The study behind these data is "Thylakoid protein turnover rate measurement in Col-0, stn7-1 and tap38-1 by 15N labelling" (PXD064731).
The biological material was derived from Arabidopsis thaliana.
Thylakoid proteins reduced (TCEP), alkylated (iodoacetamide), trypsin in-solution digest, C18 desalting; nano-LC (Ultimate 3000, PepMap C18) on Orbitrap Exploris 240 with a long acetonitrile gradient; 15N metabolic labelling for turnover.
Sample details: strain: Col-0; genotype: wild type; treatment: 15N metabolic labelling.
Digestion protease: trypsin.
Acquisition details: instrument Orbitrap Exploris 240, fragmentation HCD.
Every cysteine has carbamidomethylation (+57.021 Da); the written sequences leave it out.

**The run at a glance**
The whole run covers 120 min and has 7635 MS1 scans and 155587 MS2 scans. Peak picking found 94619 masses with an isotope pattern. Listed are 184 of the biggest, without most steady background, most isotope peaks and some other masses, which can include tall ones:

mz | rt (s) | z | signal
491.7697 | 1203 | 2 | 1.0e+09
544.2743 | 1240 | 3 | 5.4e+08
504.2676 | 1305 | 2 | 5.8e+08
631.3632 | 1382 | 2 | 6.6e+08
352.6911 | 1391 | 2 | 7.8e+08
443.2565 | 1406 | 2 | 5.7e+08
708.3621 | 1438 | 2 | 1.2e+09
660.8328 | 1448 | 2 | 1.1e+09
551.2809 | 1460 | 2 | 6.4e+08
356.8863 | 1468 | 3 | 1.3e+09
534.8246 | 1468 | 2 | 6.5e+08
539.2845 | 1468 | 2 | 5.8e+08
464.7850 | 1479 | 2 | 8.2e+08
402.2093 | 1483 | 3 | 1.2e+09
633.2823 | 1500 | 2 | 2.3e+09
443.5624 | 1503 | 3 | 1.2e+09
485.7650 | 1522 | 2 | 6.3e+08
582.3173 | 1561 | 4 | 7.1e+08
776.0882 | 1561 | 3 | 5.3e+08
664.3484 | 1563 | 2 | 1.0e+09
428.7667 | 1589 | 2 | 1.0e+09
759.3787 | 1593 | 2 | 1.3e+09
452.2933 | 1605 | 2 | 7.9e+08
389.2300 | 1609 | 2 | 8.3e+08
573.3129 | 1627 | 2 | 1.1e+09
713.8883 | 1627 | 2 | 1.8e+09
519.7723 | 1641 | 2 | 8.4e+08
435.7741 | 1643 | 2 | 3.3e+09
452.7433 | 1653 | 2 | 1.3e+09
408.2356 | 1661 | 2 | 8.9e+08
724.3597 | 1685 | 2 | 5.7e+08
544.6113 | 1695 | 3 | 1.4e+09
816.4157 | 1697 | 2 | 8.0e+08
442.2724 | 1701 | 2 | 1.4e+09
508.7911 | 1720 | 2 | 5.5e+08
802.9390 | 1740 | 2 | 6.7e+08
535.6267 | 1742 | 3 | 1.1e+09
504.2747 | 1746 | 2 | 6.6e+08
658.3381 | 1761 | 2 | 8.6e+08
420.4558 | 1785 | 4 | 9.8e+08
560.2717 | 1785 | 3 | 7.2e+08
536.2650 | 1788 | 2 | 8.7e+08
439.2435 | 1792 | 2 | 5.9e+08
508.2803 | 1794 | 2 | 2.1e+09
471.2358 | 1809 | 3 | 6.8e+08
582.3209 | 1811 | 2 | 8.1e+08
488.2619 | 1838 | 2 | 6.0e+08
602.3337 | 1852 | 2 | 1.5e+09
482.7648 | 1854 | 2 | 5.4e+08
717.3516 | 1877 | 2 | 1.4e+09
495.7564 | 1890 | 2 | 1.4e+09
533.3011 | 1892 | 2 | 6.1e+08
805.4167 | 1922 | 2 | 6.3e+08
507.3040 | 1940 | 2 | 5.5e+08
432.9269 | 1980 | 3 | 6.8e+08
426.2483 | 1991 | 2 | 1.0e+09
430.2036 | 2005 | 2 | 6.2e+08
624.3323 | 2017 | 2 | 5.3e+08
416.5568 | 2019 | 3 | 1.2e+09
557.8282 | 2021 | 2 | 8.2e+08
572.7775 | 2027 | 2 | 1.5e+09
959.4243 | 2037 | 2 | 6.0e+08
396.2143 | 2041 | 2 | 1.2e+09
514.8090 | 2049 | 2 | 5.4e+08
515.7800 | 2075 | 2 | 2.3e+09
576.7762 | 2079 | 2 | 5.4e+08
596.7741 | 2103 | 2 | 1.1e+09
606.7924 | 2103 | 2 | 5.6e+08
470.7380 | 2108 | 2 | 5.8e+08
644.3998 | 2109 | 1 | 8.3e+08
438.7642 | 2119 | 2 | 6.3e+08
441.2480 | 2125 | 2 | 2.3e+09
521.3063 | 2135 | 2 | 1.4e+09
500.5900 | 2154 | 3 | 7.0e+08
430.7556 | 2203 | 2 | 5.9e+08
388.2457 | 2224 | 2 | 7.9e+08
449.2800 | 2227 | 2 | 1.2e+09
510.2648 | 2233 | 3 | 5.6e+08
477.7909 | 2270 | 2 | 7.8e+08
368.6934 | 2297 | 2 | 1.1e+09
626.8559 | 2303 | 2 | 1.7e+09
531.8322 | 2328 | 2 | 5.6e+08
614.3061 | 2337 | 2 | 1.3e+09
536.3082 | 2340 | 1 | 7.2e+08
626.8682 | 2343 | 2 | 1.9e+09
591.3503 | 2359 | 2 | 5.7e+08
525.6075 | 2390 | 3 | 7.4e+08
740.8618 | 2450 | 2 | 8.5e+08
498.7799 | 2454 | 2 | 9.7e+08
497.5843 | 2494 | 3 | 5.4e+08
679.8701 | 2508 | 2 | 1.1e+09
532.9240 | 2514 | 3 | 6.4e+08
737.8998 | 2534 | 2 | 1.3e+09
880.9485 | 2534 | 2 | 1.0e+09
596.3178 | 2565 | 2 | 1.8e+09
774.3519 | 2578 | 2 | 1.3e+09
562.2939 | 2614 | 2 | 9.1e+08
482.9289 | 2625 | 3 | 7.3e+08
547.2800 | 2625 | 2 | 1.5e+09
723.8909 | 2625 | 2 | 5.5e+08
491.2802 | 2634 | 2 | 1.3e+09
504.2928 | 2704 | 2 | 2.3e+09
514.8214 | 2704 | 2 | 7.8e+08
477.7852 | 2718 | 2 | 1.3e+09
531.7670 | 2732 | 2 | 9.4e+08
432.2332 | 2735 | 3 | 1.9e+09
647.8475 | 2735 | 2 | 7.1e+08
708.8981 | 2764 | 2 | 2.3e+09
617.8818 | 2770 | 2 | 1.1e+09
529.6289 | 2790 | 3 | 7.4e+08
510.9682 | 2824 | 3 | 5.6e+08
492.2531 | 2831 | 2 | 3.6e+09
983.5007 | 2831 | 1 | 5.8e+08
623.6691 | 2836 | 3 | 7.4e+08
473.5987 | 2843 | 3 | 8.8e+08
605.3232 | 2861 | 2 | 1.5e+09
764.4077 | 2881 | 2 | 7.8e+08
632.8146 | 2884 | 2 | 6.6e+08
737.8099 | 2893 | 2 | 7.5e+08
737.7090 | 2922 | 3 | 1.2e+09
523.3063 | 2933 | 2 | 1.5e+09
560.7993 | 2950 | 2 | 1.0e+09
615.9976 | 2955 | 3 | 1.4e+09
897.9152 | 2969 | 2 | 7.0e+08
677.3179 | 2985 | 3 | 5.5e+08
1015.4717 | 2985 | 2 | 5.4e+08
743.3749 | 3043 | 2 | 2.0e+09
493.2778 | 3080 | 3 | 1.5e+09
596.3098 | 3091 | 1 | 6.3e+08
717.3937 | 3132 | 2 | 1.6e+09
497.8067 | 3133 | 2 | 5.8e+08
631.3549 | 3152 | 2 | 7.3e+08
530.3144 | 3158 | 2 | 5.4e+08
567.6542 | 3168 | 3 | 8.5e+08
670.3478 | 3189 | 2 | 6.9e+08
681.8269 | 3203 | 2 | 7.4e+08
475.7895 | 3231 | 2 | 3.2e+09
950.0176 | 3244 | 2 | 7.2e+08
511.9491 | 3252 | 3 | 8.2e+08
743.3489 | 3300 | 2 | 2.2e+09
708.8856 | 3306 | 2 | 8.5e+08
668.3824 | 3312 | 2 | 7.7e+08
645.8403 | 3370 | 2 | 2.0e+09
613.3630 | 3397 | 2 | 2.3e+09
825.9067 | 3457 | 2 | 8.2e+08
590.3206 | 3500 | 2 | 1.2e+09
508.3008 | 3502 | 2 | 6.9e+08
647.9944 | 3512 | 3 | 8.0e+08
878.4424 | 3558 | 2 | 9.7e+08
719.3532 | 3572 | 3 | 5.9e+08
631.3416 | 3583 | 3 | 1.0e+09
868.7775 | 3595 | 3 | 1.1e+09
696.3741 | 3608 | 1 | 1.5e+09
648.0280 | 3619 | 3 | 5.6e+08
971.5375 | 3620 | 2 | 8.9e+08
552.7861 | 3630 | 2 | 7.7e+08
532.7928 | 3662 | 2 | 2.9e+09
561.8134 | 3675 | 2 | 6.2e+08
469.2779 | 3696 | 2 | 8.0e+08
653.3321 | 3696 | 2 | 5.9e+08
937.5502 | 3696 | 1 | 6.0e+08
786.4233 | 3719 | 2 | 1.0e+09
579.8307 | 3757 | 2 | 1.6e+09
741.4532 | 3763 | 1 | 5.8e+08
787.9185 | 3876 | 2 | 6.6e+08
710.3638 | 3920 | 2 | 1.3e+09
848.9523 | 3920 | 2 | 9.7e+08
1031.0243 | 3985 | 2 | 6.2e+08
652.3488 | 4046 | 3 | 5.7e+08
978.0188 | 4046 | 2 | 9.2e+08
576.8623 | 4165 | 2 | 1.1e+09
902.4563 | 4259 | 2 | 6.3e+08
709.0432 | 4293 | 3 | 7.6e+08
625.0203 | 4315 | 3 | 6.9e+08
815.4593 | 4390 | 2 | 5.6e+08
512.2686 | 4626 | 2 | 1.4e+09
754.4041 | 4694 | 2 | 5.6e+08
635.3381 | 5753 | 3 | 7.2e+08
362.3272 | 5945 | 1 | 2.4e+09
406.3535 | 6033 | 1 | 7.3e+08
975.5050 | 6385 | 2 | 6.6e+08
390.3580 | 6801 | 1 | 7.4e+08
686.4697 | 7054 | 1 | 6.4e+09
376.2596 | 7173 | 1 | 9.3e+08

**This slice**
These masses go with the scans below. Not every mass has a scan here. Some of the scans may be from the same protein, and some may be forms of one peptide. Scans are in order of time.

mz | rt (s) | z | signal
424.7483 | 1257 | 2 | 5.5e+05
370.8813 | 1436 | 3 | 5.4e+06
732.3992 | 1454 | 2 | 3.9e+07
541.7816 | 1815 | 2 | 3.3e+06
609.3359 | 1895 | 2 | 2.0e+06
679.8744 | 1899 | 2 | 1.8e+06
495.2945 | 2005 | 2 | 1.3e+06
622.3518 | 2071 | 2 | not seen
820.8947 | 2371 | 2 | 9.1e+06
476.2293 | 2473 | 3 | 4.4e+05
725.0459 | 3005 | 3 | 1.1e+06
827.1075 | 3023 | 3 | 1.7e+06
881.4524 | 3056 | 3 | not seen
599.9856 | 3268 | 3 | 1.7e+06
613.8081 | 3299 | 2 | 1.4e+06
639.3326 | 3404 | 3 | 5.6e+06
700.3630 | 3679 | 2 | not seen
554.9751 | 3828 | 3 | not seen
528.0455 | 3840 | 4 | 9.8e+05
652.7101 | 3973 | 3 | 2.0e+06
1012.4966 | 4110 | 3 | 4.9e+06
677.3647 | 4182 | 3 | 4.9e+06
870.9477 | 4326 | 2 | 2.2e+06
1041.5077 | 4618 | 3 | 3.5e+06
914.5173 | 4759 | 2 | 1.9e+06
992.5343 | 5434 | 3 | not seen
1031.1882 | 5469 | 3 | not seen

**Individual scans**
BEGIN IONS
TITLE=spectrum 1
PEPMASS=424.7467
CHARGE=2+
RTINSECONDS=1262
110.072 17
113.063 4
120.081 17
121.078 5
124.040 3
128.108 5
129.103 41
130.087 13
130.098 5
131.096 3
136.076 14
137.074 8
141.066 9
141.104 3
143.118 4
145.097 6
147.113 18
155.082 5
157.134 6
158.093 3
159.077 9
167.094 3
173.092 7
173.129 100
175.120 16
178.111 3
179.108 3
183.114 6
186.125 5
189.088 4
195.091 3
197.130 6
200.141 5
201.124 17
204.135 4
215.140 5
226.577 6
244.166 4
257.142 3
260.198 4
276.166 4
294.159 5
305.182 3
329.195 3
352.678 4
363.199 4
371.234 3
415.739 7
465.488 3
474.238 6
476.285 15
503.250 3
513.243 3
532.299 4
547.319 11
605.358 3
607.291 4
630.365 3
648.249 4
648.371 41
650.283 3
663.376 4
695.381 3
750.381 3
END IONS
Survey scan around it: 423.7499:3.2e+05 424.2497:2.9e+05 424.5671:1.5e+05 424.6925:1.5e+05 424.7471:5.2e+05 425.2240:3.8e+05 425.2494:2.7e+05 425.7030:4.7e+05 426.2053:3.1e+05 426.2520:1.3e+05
Interpreted peaks: 175.120 [y1 +R] | 276.166 [y2 +T] | 363.199 [y3 +S] | 476.285 [y4 +I] | 547.319 [y5 +A] | 648.371 [y6 +T] | 201.124 [b2 +SI] | 158.093 [y1-NH3] | 630.365 [y6-H2O] | 183.114 [b2-H2O] | 173.129 [a2] | 415.739 [parent-H2O++] | 145.097 [int(TA-CO)] | 155.082 [int(TA-H2O)] | 173.092 [int(TA)] | 189.088 [int(ST)] | 197.130 [int(IT-H2O)] | 215.140 [int(IT)]
Peptide matches:
#1 SITAISTR (prob. 99%)
Protein: Peptidyl-prolyl cis-trans isomerase FKBP18, chloroplastic (FKBP18, Q9LM71)

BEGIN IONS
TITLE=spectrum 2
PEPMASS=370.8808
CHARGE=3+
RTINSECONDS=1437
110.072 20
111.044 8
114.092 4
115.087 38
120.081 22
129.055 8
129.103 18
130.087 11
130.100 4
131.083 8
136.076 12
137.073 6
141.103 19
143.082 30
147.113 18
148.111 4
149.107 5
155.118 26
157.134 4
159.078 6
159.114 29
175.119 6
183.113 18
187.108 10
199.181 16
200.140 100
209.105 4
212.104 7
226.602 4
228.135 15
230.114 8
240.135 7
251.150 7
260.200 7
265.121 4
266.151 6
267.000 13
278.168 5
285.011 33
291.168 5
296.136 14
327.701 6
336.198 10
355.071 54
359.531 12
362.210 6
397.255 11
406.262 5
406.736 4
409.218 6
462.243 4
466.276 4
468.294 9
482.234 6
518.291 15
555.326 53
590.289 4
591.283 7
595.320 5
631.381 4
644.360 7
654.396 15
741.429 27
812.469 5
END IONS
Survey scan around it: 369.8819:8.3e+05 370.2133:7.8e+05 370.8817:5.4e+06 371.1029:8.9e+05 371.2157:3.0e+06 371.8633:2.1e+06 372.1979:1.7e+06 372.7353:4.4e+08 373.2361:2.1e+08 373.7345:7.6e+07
Interpreted peaks: 147.113 [y1 +K] | 260.200 [y2 +L] | 397.255 [y3 +H] | 468.294 [y4 +A] | 555.326 [y5 +S] | 278.168 [y5++] | 654.396 [y6 +V] | 327.701 [y6++] | 741.429 [y7 +S] | 812.469 [y8 +A] | 406.736 [y8++] | 228.135 [b2 +NI] | 129.103 [y1-H2O] | 130.087 [y1-NH3] | 362.210 [y7-H2O++] | 200.140 [a2] | 212.104 [int(AAS-H2O)] | 230.114 [int(AAS)] | 296.136 [int(SAH)] | 409.218 [int(SAHL)] | 110.072 [imm(H)]
Peptide matches:
#1 NIAASVSAHLK (prob. 99%)
Protein: Bifunctional monothiol glutaredoxin-S16, chloroplastic (GRXS16, Q8H7F6)

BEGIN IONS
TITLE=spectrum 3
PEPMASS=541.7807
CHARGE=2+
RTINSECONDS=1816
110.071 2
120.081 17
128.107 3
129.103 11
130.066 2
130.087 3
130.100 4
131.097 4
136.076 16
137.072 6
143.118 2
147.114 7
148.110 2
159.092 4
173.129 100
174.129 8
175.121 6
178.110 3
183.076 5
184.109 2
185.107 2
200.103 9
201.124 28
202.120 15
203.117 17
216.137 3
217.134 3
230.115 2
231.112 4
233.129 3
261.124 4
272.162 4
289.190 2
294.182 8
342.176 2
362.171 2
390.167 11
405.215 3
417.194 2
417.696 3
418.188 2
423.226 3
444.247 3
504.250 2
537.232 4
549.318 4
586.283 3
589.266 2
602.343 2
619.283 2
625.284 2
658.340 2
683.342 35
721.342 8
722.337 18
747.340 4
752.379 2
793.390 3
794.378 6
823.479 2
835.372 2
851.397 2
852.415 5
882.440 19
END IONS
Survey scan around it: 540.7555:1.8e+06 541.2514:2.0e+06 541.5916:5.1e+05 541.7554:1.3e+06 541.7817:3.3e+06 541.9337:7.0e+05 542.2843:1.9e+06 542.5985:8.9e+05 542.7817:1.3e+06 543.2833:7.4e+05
Interpreted peaks: 147.114 [y1 +K] | 294.182 [y2 +F] | 423.226 [y3 +E] | 683.342 [y5 +PY] | 342.176 [y5++] | 882.440 [y7 +AQ] | 201.124 [b2 +SI] | 272.162 [b3 +A] | 129.103 [y1-H2O] | 130.087 [y1-NH3] | 405.215 [y3-H2O] | 793.390 [y6-H2O] | 794.378 [y6-NH3] | 173.129 [a2] | 200.103 [int(AQ)] | 233.129 [int(PY-CO)] | 261.124 [int(PY)] | 390.167 [int(PYE)] | 120.081 [imm(F)] | 136.076 [imm(Y)]
Peptide matches:
#1 SIAQPYEFK (prob. 99%)
Protein: Peptidyl-prolyl cis-trans isomerase FKBP18, chloroplastic (FKBP18, Q9LM71)

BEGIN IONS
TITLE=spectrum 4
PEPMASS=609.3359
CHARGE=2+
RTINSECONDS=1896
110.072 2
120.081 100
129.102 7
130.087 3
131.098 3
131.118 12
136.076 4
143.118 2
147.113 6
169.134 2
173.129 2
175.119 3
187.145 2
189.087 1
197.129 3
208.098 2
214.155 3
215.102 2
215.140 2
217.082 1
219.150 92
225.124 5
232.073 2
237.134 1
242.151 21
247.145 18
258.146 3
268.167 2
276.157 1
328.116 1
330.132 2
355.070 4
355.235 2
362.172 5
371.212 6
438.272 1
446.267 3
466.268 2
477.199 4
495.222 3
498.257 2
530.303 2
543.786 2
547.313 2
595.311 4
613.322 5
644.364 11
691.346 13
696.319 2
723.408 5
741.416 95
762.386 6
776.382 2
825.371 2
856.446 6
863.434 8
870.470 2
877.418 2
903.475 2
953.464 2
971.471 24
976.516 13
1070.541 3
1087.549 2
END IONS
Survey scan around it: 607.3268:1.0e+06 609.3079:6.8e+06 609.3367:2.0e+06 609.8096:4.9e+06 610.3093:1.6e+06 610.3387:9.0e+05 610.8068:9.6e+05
Interpreted peaks: 147.113 [y1 +K] | 495.222 [y4 +CTS] | 691.346 [y6 +PV] | 762.386 [y7 +A] | 863.434 [y8 +T] | 976.516 [y9 +L] | 242.151 [b2 +LQ] | 355.235 [b3 +L] | 129.102 [y1-H2O] | 130.087 [y1-NH3] | 1087.549 [y10-NH3] | 543.786 [y10-H2O++] | 225.124 [b2-NH3] | 438.272 [b4-H2O] | 214.155 [a2]
Peptide matches:
#1 LQLTAPVCTSK (prob. 99%)
Protein: protein-synthesizing GTPase (At1g04170, A0A384KBB6)

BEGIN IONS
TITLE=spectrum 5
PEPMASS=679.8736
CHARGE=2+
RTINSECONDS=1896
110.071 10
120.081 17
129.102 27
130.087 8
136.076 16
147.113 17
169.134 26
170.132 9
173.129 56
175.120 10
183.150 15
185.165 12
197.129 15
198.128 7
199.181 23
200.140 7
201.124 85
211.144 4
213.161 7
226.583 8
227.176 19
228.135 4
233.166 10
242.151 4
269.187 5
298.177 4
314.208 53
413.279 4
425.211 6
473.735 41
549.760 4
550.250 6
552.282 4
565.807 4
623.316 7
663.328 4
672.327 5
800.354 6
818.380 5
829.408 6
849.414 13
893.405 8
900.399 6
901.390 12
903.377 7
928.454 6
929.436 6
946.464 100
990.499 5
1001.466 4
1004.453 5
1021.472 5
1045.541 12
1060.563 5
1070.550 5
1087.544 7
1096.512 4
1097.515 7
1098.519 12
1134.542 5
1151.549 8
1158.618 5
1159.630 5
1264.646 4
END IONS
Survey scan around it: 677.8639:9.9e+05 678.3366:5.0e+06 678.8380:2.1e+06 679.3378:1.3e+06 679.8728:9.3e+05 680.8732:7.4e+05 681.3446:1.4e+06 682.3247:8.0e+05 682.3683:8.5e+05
Interpreted peaks: 147.113 [y1 +K] | 552.282 [y5] | 623.316 [y6 +A] | 849.414 [y8 +PE] | 425.211 [y8++] | 946.464 [y9 +P] | 473.735 [y9++] | 1045.541 [y10 +V] | 1158.618 [y11 +I] | 201.124 [b2 +TV] | 314.208 [b3 +I] | 413.279 [b4 +V] | 129.102 [y1-H2O] | 130.087 [y1-NH3] | 928.454 [y9-H2O] | 929.436 [y9-NH3] | 173.129 [a2] | 169.134 [int(VP-CO)] | 185.165 [int(VI-CO)] | 197.129 [int(VP)] | 213.161 [int(VI)] | 136.076 [imm(Y)] | 1159.630 [y11 13C]
Peptide matches:
#1 TVIVPPEAGYGQK (prob. 99%)
Protein: Peptidyl-prolyl cis-trans isomerase FKBP18, chloroplastic (FKBP18, Q9LM71)

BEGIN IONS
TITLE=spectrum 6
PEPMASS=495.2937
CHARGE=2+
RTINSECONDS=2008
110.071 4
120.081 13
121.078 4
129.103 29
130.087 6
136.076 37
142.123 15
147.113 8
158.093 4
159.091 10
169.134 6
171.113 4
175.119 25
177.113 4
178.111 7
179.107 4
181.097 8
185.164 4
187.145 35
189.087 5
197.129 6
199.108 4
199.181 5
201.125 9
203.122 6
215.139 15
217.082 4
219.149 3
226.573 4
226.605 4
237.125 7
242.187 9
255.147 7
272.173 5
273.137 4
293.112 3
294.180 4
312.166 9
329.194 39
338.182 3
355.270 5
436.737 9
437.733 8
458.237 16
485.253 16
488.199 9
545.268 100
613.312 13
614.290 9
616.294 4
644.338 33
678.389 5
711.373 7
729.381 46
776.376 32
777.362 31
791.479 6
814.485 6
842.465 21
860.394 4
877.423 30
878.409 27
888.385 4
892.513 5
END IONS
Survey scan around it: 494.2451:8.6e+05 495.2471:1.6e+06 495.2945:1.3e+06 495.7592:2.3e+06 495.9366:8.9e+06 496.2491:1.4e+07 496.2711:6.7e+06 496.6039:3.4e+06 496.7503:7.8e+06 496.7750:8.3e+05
Interpreted peaks: 175.119 [y1 +R] | 338.182 [y2 +Y] | 678.389 [y6] | 791.479 [y7 +L] | 199.108 [b2 +PT] | 158.093 [y1-NH3] | 181.097 [b2-H2O] | 294.180 [b3-H2O] | 171.113 [a2] | 136.076 [imm(Y)]
Peptide matches:
#1 PTLAVVAYR (prob. 75%)
Protein: Clathrin heavy chain 1 (CHC1, Q0WNJ6) (or a close relative), if the peptide is right

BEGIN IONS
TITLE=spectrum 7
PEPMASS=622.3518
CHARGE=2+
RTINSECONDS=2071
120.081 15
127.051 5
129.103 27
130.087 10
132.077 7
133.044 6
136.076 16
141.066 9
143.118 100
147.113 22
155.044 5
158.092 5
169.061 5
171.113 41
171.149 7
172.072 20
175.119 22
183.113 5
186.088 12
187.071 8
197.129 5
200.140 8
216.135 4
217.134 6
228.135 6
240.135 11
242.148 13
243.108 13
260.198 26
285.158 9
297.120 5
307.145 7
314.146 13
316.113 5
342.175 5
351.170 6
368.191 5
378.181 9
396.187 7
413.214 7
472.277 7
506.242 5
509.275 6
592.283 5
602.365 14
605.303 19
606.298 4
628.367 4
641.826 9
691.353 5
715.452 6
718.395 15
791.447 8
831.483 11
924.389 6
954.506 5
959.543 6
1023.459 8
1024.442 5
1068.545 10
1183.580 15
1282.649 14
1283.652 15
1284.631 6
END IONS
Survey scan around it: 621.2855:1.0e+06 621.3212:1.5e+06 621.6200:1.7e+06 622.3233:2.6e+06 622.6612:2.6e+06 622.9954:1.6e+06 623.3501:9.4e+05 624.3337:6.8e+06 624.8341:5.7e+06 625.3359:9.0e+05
Interpreted peaks: 147.113 [y1 +K] | 307.145 [y2 +C] | 378.181 [y3 +A] | 506.242 [y4 +Q] | 605.303 [y5 +V] | 718.395 [y6 +I] | 831.483 [y7 +I] | 959.543 [y8 +Q] | 172.072 [b2 +GN] | 285.158 [b3 +L] | 413.214 [b4 +Q] | 129.103 [y1-H2O] | 130.087 [y1-NH3] | 155.044 [b2-NH3] | 396.187 [b4-NH3] | 509.275 [b5-NH3] | 133.044 [imm(C(cam))]
Peptide matches:
#1 GNLQIIVQACK (prob. 99%)
Protein: Clathrin heavy chain 1 (CHC1, Q0WNJ6) (or a close relative)
Likely co-fragmented peptide: AVANQVVDNYYRPDLK, charge 3, m/z 622.33; its peaks: 171.113 [b2] | 242.148 [b3] | 260.198 [y2] | 472.277 [y4] | 791.447 [y6] | 954.506 [y7] | 1068.545 [y8] | 1183.580 [y9] | 1282.649 [y10]

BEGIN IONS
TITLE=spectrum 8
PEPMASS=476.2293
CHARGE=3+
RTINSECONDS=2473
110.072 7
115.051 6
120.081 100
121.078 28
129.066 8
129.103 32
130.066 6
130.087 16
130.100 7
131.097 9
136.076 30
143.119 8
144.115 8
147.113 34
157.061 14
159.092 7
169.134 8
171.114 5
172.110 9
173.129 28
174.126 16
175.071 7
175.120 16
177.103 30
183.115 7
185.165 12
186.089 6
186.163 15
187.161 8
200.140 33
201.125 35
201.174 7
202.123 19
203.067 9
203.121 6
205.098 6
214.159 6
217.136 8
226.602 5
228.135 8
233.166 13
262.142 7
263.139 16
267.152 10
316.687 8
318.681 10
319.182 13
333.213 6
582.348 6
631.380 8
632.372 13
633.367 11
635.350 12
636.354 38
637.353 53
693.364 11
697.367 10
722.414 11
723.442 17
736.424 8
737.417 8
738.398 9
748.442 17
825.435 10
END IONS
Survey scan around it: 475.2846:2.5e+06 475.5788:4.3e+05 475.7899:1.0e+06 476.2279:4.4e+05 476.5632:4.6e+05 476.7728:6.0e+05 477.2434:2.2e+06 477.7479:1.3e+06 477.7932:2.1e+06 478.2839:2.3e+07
Interpreted peaks: 147.113 [y1 +K] | 183.115 [y3++ +AF] | 203.067 [b2 +SD] | 129.103 [y1-H2O] | 130.087 [y1-NH3] | 175.071 [a2] | 110.072 [imm(H)] | 120.081 [imm(F)] | 136.076 [imm(Y)]
Peptide matches:
#1 SDLMDSHIYAFK (prob. 90%)
Protein: Translation initiation factor eIF2B subunit gamma (At5g19485, Q1G3F7)

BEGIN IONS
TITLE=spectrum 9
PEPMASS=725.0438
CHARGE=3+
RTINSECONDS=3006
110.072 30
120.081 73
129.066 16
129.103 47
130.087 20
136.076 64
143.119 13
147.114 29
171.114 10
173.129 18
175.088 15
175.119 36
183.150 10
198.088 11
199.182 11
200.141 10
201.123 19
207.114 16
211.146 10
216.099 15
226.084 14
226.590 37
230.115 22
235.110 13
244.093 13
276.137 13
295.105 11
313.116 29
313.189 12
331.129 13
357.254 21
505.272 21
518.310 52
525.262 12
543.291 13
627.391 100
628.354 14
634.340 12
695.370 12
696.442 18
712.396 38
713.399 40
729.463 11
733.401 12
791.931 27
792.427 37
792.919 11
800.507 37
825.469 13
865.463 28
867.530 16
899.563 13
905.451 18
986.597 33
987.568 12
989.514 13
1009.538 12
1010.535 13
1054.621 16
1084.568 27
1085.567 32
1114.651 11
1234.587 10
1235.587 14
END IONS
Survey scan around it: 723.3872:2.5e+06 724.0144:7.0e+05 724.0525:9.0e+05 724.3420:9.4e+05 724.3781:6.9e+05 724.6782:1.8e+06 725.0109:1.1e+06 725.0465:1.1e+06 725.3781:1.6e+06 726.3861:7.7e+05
Interpreted peaks: 147.114 [y1 +K] | 357.254 [y3 +PI] | 696.442 [y6 +PIE] | 1054.621 [y9 +TEK] | 791.931 [y15++] | 865.463 [y16++ +F] | 244.093 [b2 +EN] | 331.129 [b3 +S] | 129.103 [y1-H2O] | 130.087 [y1-NH3] | 226.084 [b2-H2O] | 313.116 [b3-H2O] | 216.099 [a2] | 120.081 [imm(F)] | 792.427 [y15++ 13C]
Peptide matches:
#1 ENSLFGGDADITEKPIEPIK (prob. 90%)
Protein: CLIP-associated protein (CLASP, Q8RWY6)

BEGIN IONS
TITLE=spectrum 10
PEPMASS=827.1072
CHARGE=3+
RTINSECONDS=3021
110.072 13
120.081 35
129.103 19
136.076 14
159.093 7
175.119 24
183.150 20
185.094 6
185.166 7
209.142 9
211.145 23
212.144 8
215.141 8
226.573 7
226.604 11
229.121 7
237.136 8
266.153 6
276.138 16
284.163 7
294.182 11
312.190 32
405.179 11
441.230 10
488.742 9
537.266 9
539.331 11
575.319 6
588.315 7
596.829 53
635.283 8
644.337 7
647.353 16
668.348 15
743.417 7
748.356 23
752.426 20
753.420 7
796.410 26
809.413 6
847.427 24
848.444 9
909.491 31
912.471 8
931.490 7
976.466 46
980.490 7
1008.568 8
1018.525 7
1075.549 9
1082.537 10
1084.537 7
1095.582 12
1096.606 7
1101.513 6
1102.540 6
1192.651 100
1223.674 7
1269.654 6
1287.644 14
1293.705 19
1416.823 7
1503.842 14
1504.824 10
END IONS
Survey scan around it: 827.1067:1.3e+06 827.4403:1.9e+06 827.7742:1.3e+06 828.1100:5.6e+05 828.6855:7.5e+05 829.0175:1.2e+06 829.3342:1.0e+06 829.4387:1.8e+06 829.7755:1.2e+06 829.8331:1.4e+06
Interpreted peaks: 175.119 [y1 +R] | 441.230 [y3 +EH] | 668.348 [y5 +NL] | 796.410 [y6 +Q] | 909.491 [y7 +L] | 1008.568 [y8 +V] | 1095.582 [y9 +S] | 1192.651 [y10 +P] | 596.829 [y10++] | 1293.705 [y11 +T] | 647.353 [y11++] | 1503.842 [y13 +PL] | 752.426 [y13++] | 276.138 [b2 +M(ox)K] | 405.179 [b3 +E] | 635.283 [b5 +TE] | 748.356 [b6 +I] | 847.427 [b7 +V] | 976.466 [b8 +E] | 488.742 [b8++] | 537.266 [b9++ +P] | 1287.644 [b11 +LT] | 644.337 [b11++] | 588.315 [y10-NH3++] | 743.417 [y13-H2O++] | 912.471 [b8-CH4SO] | 1269.654 [b11-H2O] | 1075.549 [b19-H2O++] | 183.150 [int(PL-CO)] | 185.094 [int(PS)] | 211.145 [int(PL)] | 215.141 [int(LT)] | 229.121 [int(VE)] | 266.153 [int(PSV-H2O)] | 284.163 [int(PSV)] | 110.072 [imm(H)]
Peptide matches:
#1 M(ox)KETEIVEPLTPSVLQNLEHR (prob. 99%)
Protein: Coatomer subunit beta-1 (At4g31480, Q9SV21) (or a close relative)

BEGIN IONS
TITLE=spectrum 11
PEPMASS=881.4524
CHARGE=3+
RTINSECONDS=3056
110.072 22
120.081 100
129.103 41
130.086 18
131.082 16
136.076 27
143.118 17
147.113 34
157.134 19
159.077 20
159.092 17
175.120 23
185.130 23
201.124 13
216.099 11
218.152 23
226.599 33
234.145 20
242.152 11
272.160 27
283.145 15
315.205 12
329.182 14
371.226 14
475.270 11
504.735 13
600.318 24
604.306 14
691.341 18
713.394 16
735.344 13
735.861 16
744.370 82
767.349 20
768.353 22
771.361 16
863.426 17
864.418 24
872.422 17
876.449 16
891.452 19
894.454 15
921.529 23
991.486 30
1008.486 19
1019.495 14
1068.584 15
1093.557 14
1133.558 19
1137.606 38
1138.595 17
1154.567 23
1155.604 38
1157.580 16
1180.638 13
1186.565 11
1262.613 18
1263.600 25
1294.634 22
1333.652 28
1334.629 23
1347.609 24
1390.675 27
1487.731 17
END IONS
Interpreted peaks: 147.113 [y1 +K] | 234.145 [y2 +S] | 894.454 [y7] | 1008.486 [y8 +N] | 1390.675 [y12] | 1487.731 [y13 +P] | 744.370 [y13++] | 159.077 [b2 +SA] | 272.160 [b3 +L] | 371.226 [b4 +V] | 921.529 [b9] | 1068.584 [b10 +F] | 1155.604 [b11 +S] | 129.103 [y1-H2O] | 130.086 [y1-NH3] | 315.205 [y3-H2O] | 600.318 [y5-NH3] | 876.449 [y7-H2O] | 735.861 [y13-NH3++] | 1137.606 [b11-H2O] | 1138.595 [b11-NH3] | 131.082 [a2] | 157.134 [int(AL-CO)] | 185.130 [int(AL)] | 110.072 [imm(H)] | 120.081 [imm(F)] | 136.076 [imm(Y)]
Peptide matches:
#1 SALVLTHAQFSPPDGLNYNHFVSK (prob. 90%)
Protein: Translocase of chloroplast 34, chloroplastic (TOC34, Q38906)
Likely co-fragmented peptide: VSAGLAENQSLSEAWAK, charge 2, m/z 880.95; its peaks: 218.152 [y2] | 475.270 [y4] | 604.306 [y5] | 691.341 [y6] | 1133.558 [y10] | 1157.580 [b12]

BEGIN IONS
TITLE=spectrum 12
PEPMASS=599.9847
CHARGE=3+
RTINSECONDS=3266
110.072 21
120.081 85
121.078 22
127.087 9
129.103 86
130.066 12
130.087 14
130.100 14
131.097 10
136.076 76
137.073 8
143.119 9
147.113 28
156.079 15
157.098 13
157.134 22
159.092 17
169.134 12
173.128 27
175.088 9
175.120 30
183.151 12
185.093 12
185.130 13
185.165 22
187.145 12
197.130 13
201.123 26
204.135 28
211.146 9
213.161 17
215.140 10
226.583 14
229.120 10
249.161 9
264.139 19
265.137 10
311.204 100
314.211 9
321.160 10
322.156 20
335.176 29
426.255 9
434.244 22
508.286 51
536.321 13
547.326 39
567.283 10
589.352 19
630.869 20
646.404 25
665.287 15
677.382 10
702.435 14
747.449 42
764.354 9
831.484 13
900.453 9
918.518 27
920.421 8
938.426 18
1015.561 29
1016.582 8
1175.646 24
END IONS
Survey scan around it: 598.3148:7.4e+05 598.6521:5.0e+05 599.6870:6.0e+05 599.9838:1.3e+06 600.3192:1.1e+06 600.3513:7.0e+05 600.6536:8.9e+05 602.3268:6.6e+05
Interpreted peaks: 147.113 [y1 +K] | 204.135 [y2 +G] | 335.176 [y3 +M] | 434.244 [y4 +V] | 547.326 [y5 +L] | 646.404 [y6 +V] | 747.449 [y7 +T] | 665.287 [b5] | 764.354 [b6 +V] | 938.426 [b8 +SS] | 129.103 [y1-H2O] | 130.087 [y1-NH3] | 1016.582 [y10-H2O] | 920.421 [b8-H2O] | 314.211 [int(LTV)] | 136.076 [imm(Y)]
Peptide matches:
#1 YKEEDVSSLTVLVMGK (prob. 99%)
Protein: Translocase of chloroplast 34, chloroplastic (TOC34, Q38906)
Likely co-fragmented peptide: IAPSELGILMR, charge 2, m/z 600.35; its peaks: 175.120 [y1] | 185.130 [b2] | 589.352 [y5] | 702.435 [y6] | 831.484 [y7] | 918.518 [y8] | 1015.561 [y9]

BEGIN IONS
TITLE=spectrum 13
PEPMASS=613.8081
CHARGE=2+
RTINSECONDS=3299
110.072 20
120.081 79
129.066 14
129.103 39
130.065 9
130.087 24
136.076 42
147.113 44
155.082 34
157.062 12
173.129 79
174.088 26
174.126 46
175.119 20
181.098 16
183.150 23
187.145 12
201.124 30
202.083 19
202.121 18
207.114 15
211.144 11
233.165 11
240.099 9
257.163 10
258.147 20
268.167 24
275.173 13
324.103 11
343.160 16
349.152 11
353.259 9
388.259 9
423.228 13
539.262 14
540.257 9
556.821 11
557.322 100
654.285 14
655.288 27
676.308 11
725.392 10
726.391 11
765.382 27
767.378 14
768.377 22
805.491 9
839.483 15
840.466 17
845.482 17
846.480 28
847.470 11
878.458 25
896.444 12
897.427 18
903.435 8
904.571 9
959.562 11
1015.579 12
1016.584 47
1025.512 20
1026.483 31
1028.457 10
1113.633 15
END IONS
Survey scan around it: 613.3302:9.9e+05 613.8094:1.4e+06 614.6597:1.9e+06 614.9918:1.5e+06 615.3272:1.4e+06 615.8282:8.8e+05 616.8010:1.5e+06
Interpreted peaks: 147.113 [y1 +K] | 423.228 [y3 +FE] | 765.382 [y6 +NDI] | 878.458 [y7 +I] | 202.083 [b2 +NS] | 349.152 [b3 +F] | 129.103 [y1-H2O] | 130.087 [y1-NH3] | 258.147 [y2-H2O] | 174.088 [a2] | 343.160 [int(IND)] | 120.081 [imm(F)]
Peptide matches:
#1 NSFINDIFEK (prob. 99%)
Protein: Histone H2B.10 (At5g22880, Q9FFC0) (or a close relative)

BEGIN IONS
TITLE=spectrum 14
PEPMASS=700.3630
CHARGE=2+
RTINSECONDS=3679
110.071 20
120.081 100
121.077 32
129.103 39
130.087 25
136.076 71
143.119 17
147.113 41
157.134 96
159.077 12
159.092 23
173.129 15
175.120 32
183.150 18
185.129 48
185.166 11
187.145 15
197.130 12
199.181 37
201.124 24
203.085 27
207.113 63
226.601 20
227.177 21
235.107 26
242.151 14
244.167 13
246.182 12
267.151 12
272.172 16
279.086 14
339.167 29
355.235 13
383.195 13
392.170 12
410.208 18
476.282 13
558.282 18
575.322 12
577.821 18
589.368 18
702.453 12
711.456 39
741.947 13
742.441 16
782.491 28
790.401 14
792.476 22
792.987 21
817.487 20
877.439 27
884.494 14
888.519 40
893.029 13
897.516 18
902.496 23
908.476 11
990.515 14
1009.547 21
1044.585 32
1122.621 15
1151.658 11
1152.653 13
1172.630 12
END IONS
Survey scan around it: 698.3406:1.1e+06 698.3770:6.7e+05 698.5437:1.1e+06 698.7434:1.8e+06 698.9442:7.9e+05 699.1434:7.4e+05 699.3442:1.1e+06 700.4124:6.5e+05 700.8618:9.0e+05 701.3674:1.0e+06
Interpreted peaks: 175.120 [y1 +R] | 790.401 [y6] | 877.439 [y7 +S] | 990.515 [y8 +L] | 339.167 [b3 +(pyro)-QLN] | 410.208 [b4 +A] | 207.113 [b2-H2O] | 197.130 [a2] | 110.071 [imm(H)] | 120.081 [imm(F)]
Peptide matches:
#1 (pyro)-QLNALSFHMISR (prob. 90%)
Protein: 3-hydroxyisobutyryl-CoA hydrolase 1 (CHY1, Q9LKJ1)

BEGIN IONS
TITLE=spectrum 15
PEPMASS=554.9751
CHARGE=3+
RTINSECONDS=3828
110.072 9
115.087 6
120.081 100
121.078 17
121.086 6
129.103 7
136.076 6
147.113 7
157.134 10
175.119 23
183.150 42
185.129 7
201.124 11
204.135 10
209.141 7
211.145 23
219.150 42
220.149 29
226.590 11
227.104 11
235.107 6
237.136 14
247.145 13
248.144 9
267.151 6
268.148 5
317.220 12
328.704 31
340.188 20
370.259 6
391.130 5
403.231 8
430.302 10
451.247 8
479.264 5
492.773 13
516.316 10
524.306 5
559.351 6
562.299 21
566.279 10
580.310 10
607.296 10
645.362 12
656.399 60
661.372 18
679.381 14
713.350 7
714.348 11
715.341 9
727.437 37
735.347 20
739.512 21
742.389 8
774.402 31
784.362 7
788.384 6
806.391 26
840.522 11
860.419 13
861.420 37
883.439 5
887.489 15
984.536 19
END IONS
Interpreted peaks: 175.119 [y1 +R] | 403.231 [y3 +ID] | 516.316 [y4 +L] | 645.362 [y5 +E] | 774.402 [y6 +E] | 887.489 [y7 +L] | 984.536 [y8 +P] | 492.773 [y8++] | 237.136 [b2 +HV] | 479.264 [b4 +EL] | 580.310 [b5 +T] | 679.381 [b6 +V] | 562.299 [b5-H2O] | 661.372 [b6-H2O] | 209.141 [a2] | 340.188 [int(PLE)] | 110.072 [imm(H)]
Peptide matches:
#1 HVELTVPLEELIDR (prob. 99%)
Protein: Bifunctional monothiol glutaredoxin-S16, chloroplastic (GRXS16, Q8H7F6)

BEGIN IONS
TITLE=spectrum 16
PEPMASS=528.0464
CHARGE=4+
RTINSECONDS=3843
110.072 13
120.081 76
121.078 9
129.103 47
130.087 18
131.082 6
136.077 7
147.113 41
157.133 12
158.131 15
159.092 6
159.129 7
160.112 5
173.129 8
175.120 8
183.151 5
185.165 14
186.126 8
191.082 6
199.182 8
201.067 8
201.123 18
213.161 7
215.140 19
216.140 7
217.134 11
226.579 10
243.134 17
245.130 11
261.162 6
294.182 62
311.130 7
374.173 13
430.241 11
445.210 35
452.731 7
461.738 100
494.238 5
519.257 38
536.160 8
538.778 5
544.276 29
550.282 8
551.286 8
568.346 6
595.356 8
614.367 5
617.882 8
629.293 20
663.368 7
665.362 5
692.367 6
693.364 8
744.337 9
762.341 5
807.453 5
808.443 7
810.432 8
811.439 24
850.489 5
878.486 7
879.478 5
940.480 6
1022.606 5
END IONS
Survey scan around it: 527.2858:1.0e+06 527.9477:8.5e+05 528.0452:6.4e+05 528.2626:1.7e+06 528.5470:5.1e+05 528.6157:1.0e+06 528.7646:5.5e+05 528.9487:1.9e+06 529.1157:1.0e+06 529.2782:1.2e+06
Interpreted peaks: 147.113 [y1 +K] | 595.356 [y5] | 1022.606 [y9] | 568.346 [y10++ +L] | 617.882 [y11++ +V] | 536.160 [b4] | 762.341 [b6 +IL] | 129.103 [y1-H2O] | 130.087 [y1-NH3] | 110.072 [imm(H)]
Peptide matches:
#1 TCNCILIVLDAIKPITHK (prob. 90%)
Protein: Developmentally-regulated G-protein 3 (DRG3, Q9SVA6)

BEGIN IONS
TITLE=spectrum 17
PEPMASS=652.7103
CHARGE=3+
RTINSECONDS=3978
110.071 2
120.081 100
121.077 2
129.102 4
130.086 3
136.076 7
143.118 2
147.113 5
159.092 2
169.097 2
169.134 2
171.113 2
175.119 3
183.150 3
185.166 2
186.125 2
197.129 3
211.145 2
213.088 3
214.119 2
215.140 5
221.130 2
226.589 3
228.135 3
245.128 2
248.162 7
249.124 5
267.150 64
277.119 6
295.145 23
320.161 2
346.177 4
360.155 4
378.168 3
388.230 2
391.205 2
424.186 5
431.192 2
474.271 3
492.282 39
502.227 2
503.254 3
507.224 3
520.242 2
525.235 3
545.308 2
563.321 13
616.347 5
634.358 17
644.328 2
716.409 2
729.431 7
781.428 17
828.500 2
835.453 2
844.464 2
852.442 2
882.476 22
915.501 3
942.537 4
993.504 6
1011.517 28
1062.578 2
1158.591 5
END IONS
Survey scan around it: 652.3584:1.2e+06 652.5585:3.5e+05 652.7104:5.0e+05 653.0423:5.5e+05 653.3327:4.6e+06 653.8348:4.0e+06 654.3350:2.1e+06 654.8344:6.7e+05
Interpreted peaks: 175.119 [y1 +R] | 388.230 [y3 +NV] | 503.254 [y4 +D] | 616.347 [y5 +L] | 729.431 [y6 +L] | 828.500 [y7 +V] | 942.537 [y8 +N] | 716.409 [b6] | 844.464 [b7 +Q] | 915.501 [b8 +A] | 120.081 [imm(F)]
Peptide matches:
#1 KFNLNVQAVNVLLDNVR (prob. 99%)
Protein: Clathrin heavy chain 1 (CHC1, Q0WNJ6) (or a close relative)
Likely co-fragmented peptide: FFETFAAPFTK, charge 2, m/z 653.33; its peaks: 147.113 [y1] | 248.162 [y2] | 295.145 [b2] | 424.186 [b3] | 492.282 [y4] | 525.235 [b4] | 563.321 [y5] | 634.358 [y6] | 781.428 [y7] | 882.476 [y8] | 1011.517 [y9]

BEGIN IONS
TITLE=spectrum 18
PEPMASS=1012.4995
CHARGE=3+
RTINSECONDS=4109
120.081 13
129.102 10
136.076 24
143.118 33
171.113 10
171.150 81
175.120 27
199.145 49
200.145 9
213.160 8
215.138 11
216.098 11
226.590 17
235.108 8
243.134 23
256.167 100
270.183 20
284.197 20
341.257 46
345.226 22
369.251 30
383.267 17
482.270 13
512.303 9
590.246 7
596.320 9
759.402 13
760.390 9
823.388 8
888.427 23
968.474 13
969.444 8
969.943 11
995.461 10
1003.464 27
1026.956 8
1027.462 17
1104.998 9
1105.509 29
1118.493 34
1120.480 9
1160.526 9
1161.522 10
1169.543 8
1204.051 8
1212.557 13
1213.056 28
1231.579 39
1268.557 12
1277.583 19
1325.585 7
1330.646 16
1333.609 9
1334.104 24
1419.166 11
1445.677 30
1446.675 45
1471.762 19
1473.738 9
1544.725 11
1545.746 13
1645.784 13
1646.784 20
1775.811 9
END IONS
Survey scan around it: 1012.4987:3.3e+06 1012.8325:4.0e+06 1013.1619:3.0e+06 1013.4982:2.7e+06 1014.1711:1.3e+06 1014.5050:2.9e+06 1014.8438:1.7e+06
Interpreted peaks: 175.120 [y1 +R] | 345.226 [y3 +GL] | 596.320 [y5 +NH] | 759.402 [y6 +Y] | 888.427 [y7 +E] | 1003.464 [y8 +D] | 1118.493 [y9 +D] | 1231.579 [y10 +L] | 1330.646 [y11 +V] | 1445.677 [y12 +D] | 1544.725 [y13 +V] | 1645.784 [y14 +T] | 823.388 [y14++] | 969.444 [y16++ +YE] | 1026.956 [y17++ +D] | 1104.998 [y19++ +GV] | 1169.543 [y20++ +Q(deam)] | 1213.056 [y21++ +S] | 1277.583 [y22++ +E] | 1334.104 [y23++ +L] | 1419.166 [y25++ +GI] | 199.145 [b2 +VV] | 256.167 [b3 +G] | 369.251 [b4 +I] | 1160.526 [y20-H2O++] | 1204.051 [y21-H2O++] | 1268.557 [y22-H2O++] | 1325.585 [y23-NH3++] | 1473.738 [b14-H2O] | 171.150 [a2] | 341.257 [a4] | 143.118 [int(GI-CO)] | 171.113 [int(GI)] | 213.160 [int(VL)] | 215.138 [int(LE-CO)] | 243.134 [int(LE)] | 270.183 [int(VGI)] | 284.197 [int(GIL)] | 383.267 [int(VGIL)] | 136.076 [imm(Y)] | 969.943 [y16++ 13C] | 1027.462 [y17++ 13C] | 1446.675 [y12 13C] | 1646.784 [y14 13C]
Peptide matches:
#1 VVGILESQ(deam)GVDYETVDVLDDEYNHGLR (prob. 35%)
#2 VVGILESQGVDYETVDVLDDEYNHGLR as its M+1 isotope (prob. 10%)
Either deamidation, or the instrument picked a heavier isotope.
Protein: Bifunctional monothiol glutaredoxin-S16, chloroplastic (GRXS16, Q8H7F6), if the peptide is right

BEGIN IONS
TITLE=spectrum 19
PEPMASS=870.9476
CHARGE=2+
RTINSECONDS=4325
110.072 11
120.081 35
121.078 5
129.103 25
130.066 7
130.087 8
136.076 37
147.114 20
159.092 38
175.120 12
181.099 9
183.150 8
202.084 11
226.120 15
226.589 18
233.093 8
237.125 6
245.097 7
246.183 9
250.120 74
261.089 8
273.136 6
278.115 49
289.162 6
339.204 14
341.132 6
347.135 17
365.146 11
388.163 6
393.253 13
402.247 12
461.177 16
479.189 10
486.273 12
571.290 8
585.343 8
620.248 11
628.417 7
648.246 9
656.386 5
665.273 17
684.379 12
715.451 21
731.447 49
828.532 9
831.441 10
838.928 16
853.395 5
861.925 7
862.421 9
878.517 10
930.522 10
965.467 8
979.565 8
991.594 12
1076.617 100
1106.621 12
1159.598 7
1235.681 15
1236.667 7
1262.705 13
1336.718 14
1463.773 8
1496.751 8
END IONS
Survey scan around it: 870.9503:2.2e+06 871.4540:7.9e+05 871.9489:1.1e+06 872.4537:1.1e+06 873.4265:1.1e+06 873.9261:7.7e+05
Interpreted peaks: 147.114 [y1 +K] | 246.183 [y2 +V] | 393.253 [y3 +F] | 731.447 [y6 +PQI] | 878.517 [y7 +F] | 979.565 [y8 +T] | 1076.617 [y9 +P] | 1262.705 [y10 +W] | 1463.773 [y12 +SN] | 278.115 [b2 +NY] | 365.146 [b3 +S] | 479.189 [b4 +N] | 665.273 [b5 +W] | 129.103 [y1-H2O] | 130.087 [y1-NH3] | 261.089 [b2-NH3] | 347.135 [b3-H2O] | 461.177 [b4-H2O] | 648.246 [b5-NH3] | 250.120 [a2] | 862.421 [parent-NH3++] | 202.084 [int(SN)] | 226.120 [int(PQ)] | 339.204 [int(PQI)] | 388.163 [int(SNW)] | 486.273 [int(FPQI)] | 571.290 [int(PTFPQ)] | 585.343 [int(PQIFV)] | 684.379 [int(PTFPQI)] | 120.081 [imm(F)] | 136.076 [imm(Y)] | 159.092 [imm(W)]
Peptide matches:
#1 NYSNWPTFPQIFVK (prob. 99%)
Protein: Bifunctional monothiol glutaredoxin-S16, chloroplastic (GRXS16, Q8H7F6)
Likely co-fragmented peptide: M(ox)PCTEDYLSLILNR, charge 2, m/z 870.92; its peaks: 175.120 [y1] | 245.097 [b2] | 289.162 [y2] | 402.247 [y3] | 628.417 [y5] | 715.451 [y6] | 828.532 [y7] | 991.594 [y8] | 1106.621 [y9] | 1336.718 [y11] | 1496.751 [y12]

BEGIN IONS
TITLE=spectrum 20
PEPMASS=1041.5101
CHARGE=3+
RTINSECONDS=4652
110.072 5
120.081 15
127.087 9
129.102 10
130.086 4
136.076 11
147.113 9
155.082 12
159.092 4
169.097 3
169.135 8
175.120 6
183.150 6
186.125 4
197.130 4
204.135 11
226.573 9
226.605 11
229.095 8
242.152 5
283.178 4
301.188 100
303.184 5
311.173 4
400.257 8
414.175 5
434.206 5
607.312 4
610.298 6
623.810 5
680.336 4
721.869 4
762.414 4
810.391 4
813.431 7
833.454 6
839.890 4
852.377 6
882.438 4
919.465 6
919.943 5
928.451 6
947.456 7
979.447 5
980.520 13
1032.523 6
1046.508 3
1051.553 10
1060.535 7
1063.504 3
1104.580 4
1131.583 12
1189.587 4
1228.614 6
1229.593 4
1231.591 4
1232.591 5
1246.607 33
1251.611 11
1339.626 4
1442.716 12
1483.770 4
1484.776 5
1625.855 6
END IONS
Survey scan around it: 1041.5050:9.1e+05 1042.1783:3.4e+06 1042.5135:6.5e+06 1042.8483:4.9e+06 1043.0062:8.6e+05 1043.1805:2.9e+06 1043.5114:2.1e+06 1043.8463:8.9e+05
Interpreted peaks: none made
Peptide matches: none found

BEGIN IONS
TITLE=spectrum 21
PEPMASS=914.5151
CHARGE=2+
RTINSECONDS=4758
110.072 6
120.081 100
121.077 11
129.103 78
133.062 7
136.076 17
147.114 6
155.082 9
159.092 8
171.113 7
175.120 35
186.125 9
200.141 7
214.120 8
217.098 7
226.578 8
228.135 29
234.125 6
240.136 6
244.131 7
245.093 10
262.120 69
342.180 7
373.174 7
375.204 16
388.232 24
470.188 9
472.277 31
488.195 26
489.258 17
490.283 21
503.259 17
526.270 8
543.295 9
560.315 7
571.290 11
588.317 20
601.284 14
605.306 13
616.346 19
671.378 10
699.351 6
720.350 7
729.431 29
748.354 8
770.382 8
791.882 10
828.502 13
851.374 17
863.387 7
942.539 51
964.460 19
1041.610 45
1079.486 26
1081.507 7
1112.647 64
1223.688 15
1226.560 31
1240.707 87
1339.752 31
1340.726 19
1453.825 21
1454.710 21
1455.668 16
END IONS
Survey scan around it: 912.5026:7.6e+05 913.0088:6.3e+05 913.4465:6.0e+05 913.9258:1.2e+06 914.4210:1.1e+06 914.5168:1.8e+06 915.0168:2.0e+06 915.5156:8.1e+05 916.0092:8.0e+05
Compared with scan 17, the neutral mass is about 128.09 Da lighter. Shared peaks include that scan's y1, y3, y4, y5, y6, y7 and y8. Moved by the same mass: that scan's b6 to 588.317 (b5 here).
Interpreted peaks: 175.120 [y1 +R] | 388.232 [y3 +NV] | 503.259 [y4 +D] | 616.346 [y5 +L] | 729.431 [y6 +L] | 828.502 [y7 +V] | 942.539 [y8 +N] | 1041.610 [y9 +V] | 1112.647 [y10 +A] | 1240.707 [y11 +Q] | 1453.825 [y13 +NV] | 262.120 [b2 +FN] | 375.204 [b3 +L] | 588.317 [b5 +NV] | 1223.688 [y11-NH3] | 245.093 [b2-NH3] | 571.290 [b5-NH3] | 699.351 [b6-NH3] | 770.382 [b7-NH3] | 234.125 [a2] | 171.113 [int(AV)] | 186.125 [int(NV-CO)] | 200.141 [int(NL-CO)] | 214.120 [int(NV)] | 228.135 [int(NL)] | 342.180 [int(NLN)] | 120.081 [imm(F)]
Peptide matches:
#1 FNLNVQAVNVLLDNVR (prob. 99%)
Protein: Clathrin heavy chain 1 (CHC1, Q0WNJ6) (or a close relative)

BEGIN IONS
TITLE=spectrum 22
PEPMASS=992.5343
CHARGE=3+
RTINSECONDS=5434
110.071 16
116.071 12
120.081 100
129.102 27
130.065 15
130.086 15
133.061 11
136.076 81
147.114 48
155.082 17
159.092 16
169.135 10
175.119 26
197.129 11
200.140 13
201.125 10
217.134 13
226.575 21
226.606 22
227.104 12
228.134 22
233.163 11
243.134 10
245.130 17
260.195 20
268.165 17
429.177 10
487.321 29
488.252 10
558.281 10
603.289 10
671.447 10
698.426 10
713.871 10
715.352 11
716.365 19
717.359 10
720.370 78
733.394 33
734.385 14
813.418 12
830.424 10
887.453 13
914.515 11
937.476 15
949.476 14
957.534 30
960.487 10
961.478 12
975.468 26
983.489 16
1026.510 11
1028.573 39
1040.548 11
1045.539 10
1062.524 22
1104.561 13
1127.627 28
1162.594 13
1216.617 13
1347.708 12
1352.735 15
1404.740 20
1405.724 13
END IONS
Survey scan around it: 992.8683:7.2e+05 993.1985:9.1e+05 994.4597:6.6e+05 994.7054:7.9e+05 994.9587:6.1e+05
Interpreted peaks: 147.114 [y1 +K] | 260.195 [y2 +I] | 487.321 [y4 +NI] | 671.447 [y6 +AI] | 914.515 [y8 +DQ] | 1028.573 [y9 +N] | 1127.627 [y10 +V] | 1347.708 [y12 +GY] | 1404.740 [y13 +G] | 957.534 [y18++] | 733.394 [b7] | 1216.617 [b12] | 129.102 [y1-H2O] | 130.086 [y1-NH3] | 488.252 [b5-H2O] | 603.289 [b6-NH3] | 716.365 [b7-NH3] | 1045.539 [b10-NH3] | 155.082 [int(PG)] | 200.140 [int(LN-CO)] | 228.134 [int(LN)] | 243.134 [int(IE)] | 268.165 [int(PGL)] | 120.081 [imm(F)] | 136.076 [imm(Y)]
Peptide matches:
#1 SGFTLNIIDTPGLIEGGYVNDQAINIIK (prob. 90%)
Protein: Translocase of chloroplast 34, chloroplastic (TOC34, Q38906)

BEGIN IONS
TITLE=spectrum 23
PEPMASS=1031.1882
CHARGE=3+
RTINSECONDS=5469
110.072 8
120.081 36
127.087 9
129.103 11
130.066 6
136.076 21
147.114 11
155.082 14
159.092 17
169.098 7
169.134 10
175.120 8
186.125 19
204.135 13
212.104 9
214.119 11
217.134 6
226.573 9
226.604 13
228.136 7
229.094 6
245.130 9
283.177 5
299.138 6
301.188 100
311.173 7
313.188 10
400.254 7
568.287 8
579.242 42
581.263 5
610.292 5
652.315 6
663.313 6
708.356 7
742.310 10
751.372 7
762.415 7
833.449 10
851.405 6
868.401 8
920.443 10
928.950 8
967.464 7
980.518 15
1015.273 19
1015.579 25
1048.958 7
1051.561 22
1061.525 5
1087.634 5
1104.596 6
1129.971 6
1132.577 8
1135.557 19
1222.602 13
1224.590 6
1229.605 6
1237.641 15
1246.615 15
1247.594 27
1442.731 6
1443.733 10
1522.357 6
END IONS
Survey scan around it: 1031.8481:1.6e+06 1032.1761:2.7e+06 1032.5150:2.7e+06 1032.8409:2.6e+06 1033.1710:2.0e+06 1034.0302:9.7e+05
Interpreted peaks: 175.120 [y1 +R] | 311.173 [y5++] | 868.401 [y7 +CS] | 967.464 [y8 +V] | 1135.557 [y10 +PA] | 568.287 [y10++] | 1222.602 [y11 +S] | 214.119 [b2 +NV] | 313.188 [b3 +V] | 920.443 [y16-H2O++] | 186.125 [a2] | 110.072 [imm(H)] | 120.081 [imm(F)] | 136.076 [imm(Y)]
Peptide matches:
#1 NVVVLNDIHIDIMDYISPAVCSEVAFR as its M+2 isotope (prob. 50%)
#2 NVVVLN(deam)DIHIDIMDYISPAVCSEVAFR as its M+1 isotope (prob. 40%)
Either deamidation, or the instrument picked a heavier isotope.
Protein: Coatomer subunit beta-1 (At4g31480, Q9SV21) (or a close relative)

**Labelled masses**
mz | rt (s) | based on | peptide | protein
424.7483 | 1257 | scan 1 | SITAISTR | FKBP18
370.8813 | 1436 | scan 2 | NIAASVSAHLK | GRXS16
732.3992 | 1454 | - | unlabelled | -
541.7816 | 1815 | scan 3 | SIAQPYEFK | FKBP18
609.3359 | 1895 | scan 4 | LQLTAPVCTSK | protein-synthesizing GTPase (A0A384KBB6)
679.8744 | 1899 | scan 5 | TVIVPPEAGYGQK | FKBP18
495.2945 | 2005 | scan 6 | PTLAVVAYR (uncertain) | CHC1 (or a close relative), if the peptide is right
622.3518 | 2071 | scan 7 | GNLQIIVQACK | CHC1 (or a close relative)
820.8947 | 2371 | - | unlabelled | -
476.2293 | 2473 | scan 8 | SDLMDSHIYAFK | Translation initiation factor eIF2B subunit gamma (Q1G3F7)
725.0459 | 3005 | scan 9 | ENSLFGGDADITEKPIEPIK | CLASP
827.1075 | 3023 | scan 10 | M(ox)KETEIVEPLTPSVLQNLEHR | At4g31480 (or a close relative)
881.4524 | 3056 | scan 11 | SALVLTHAQFSPPDGLNYNHFVSK | TOC34
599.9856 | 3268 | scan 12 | YKEEDVSSLTVLVMGK | TOC34
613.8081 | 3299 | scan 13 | NSFINDIFEK | At5g22880 (or a close relative)
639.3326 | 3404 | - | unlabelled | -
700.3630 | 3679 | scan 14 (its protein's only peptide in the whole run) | (pyro)-QLNALSFHMISR | CHY1 (rests on one peptide)
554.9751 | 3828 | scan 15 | HVELTVPLEELIDR | GRXS16
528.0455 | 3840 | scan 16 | TCNCILIVLDAIKPITHK | DRG3
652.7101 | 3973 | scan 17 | KFNLNVQAVNVLLDNVR | CHC1 (or a close relative)
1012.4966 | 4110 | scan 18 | VVGILESQ(deam)GVDYETVDVLDDEYNHGLR (only a guess) | GRXS16, if the peptide is right
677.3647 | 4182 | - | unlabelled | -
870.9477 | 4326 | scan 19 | NYSNWPTFPQIFVK | GRXS16
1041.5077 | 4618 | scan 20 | unlabelled | -
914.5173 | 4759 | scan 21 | FNLNVQAVNVLLDNVR | CHC1 (or a close relative)
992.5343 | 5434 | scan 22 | SGFTLNIIDTPGLIEGGYVNDQAINIIK | TOC34
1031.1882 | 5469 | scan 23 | NVVVLNDIHIDIMDYISPAVCSEVAFR as its M+2 isotope (uncertain) | At4g31480 (or a close relative)

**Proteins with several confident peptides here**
- Scans 1, 3 and 5: 3 peptides of Peptidyl-prolyl cis-trans isomerase FKBP18, chloroplastic (FKBP18, Q9LM71). These scans cover residues 121-128, 138-146 and 193-205 of its 232 residues.
- Scans 2, 15 and 19: 3 peptides of Bifunctional monothiol glutaredoxin-S16, chloroplastic (GRXS16, Q8H7F6). These scans cover residues 107-117, 186-199 and 256-269 of its 293 residues. Scan 18 may belong here too.
- Scans 7, 17 and 21: 3 peptides of Clathrin heavy chain 1 (CHC1, Q0WNJ6). These scans cover residues 691-701 and 1088-1104 of its 1705 residues. Each could also come from a close relative. Scan 6 may belong here too.
- Scans 10 and 23: 2 peptides of Coatomer subunit beta-1 (At4g31480, Q9SV21). These scans cover residues 123-143 and 815-841 of its 948 residues. Each could also come from a close relative.
- Scans 11, 12 and 22: 3 peptides of Translocase of chloroplast 34, chloroplastic (TOC34, Q38906). These scans cover residues 31-46, 84-111 and 156-179 of its 313 residues.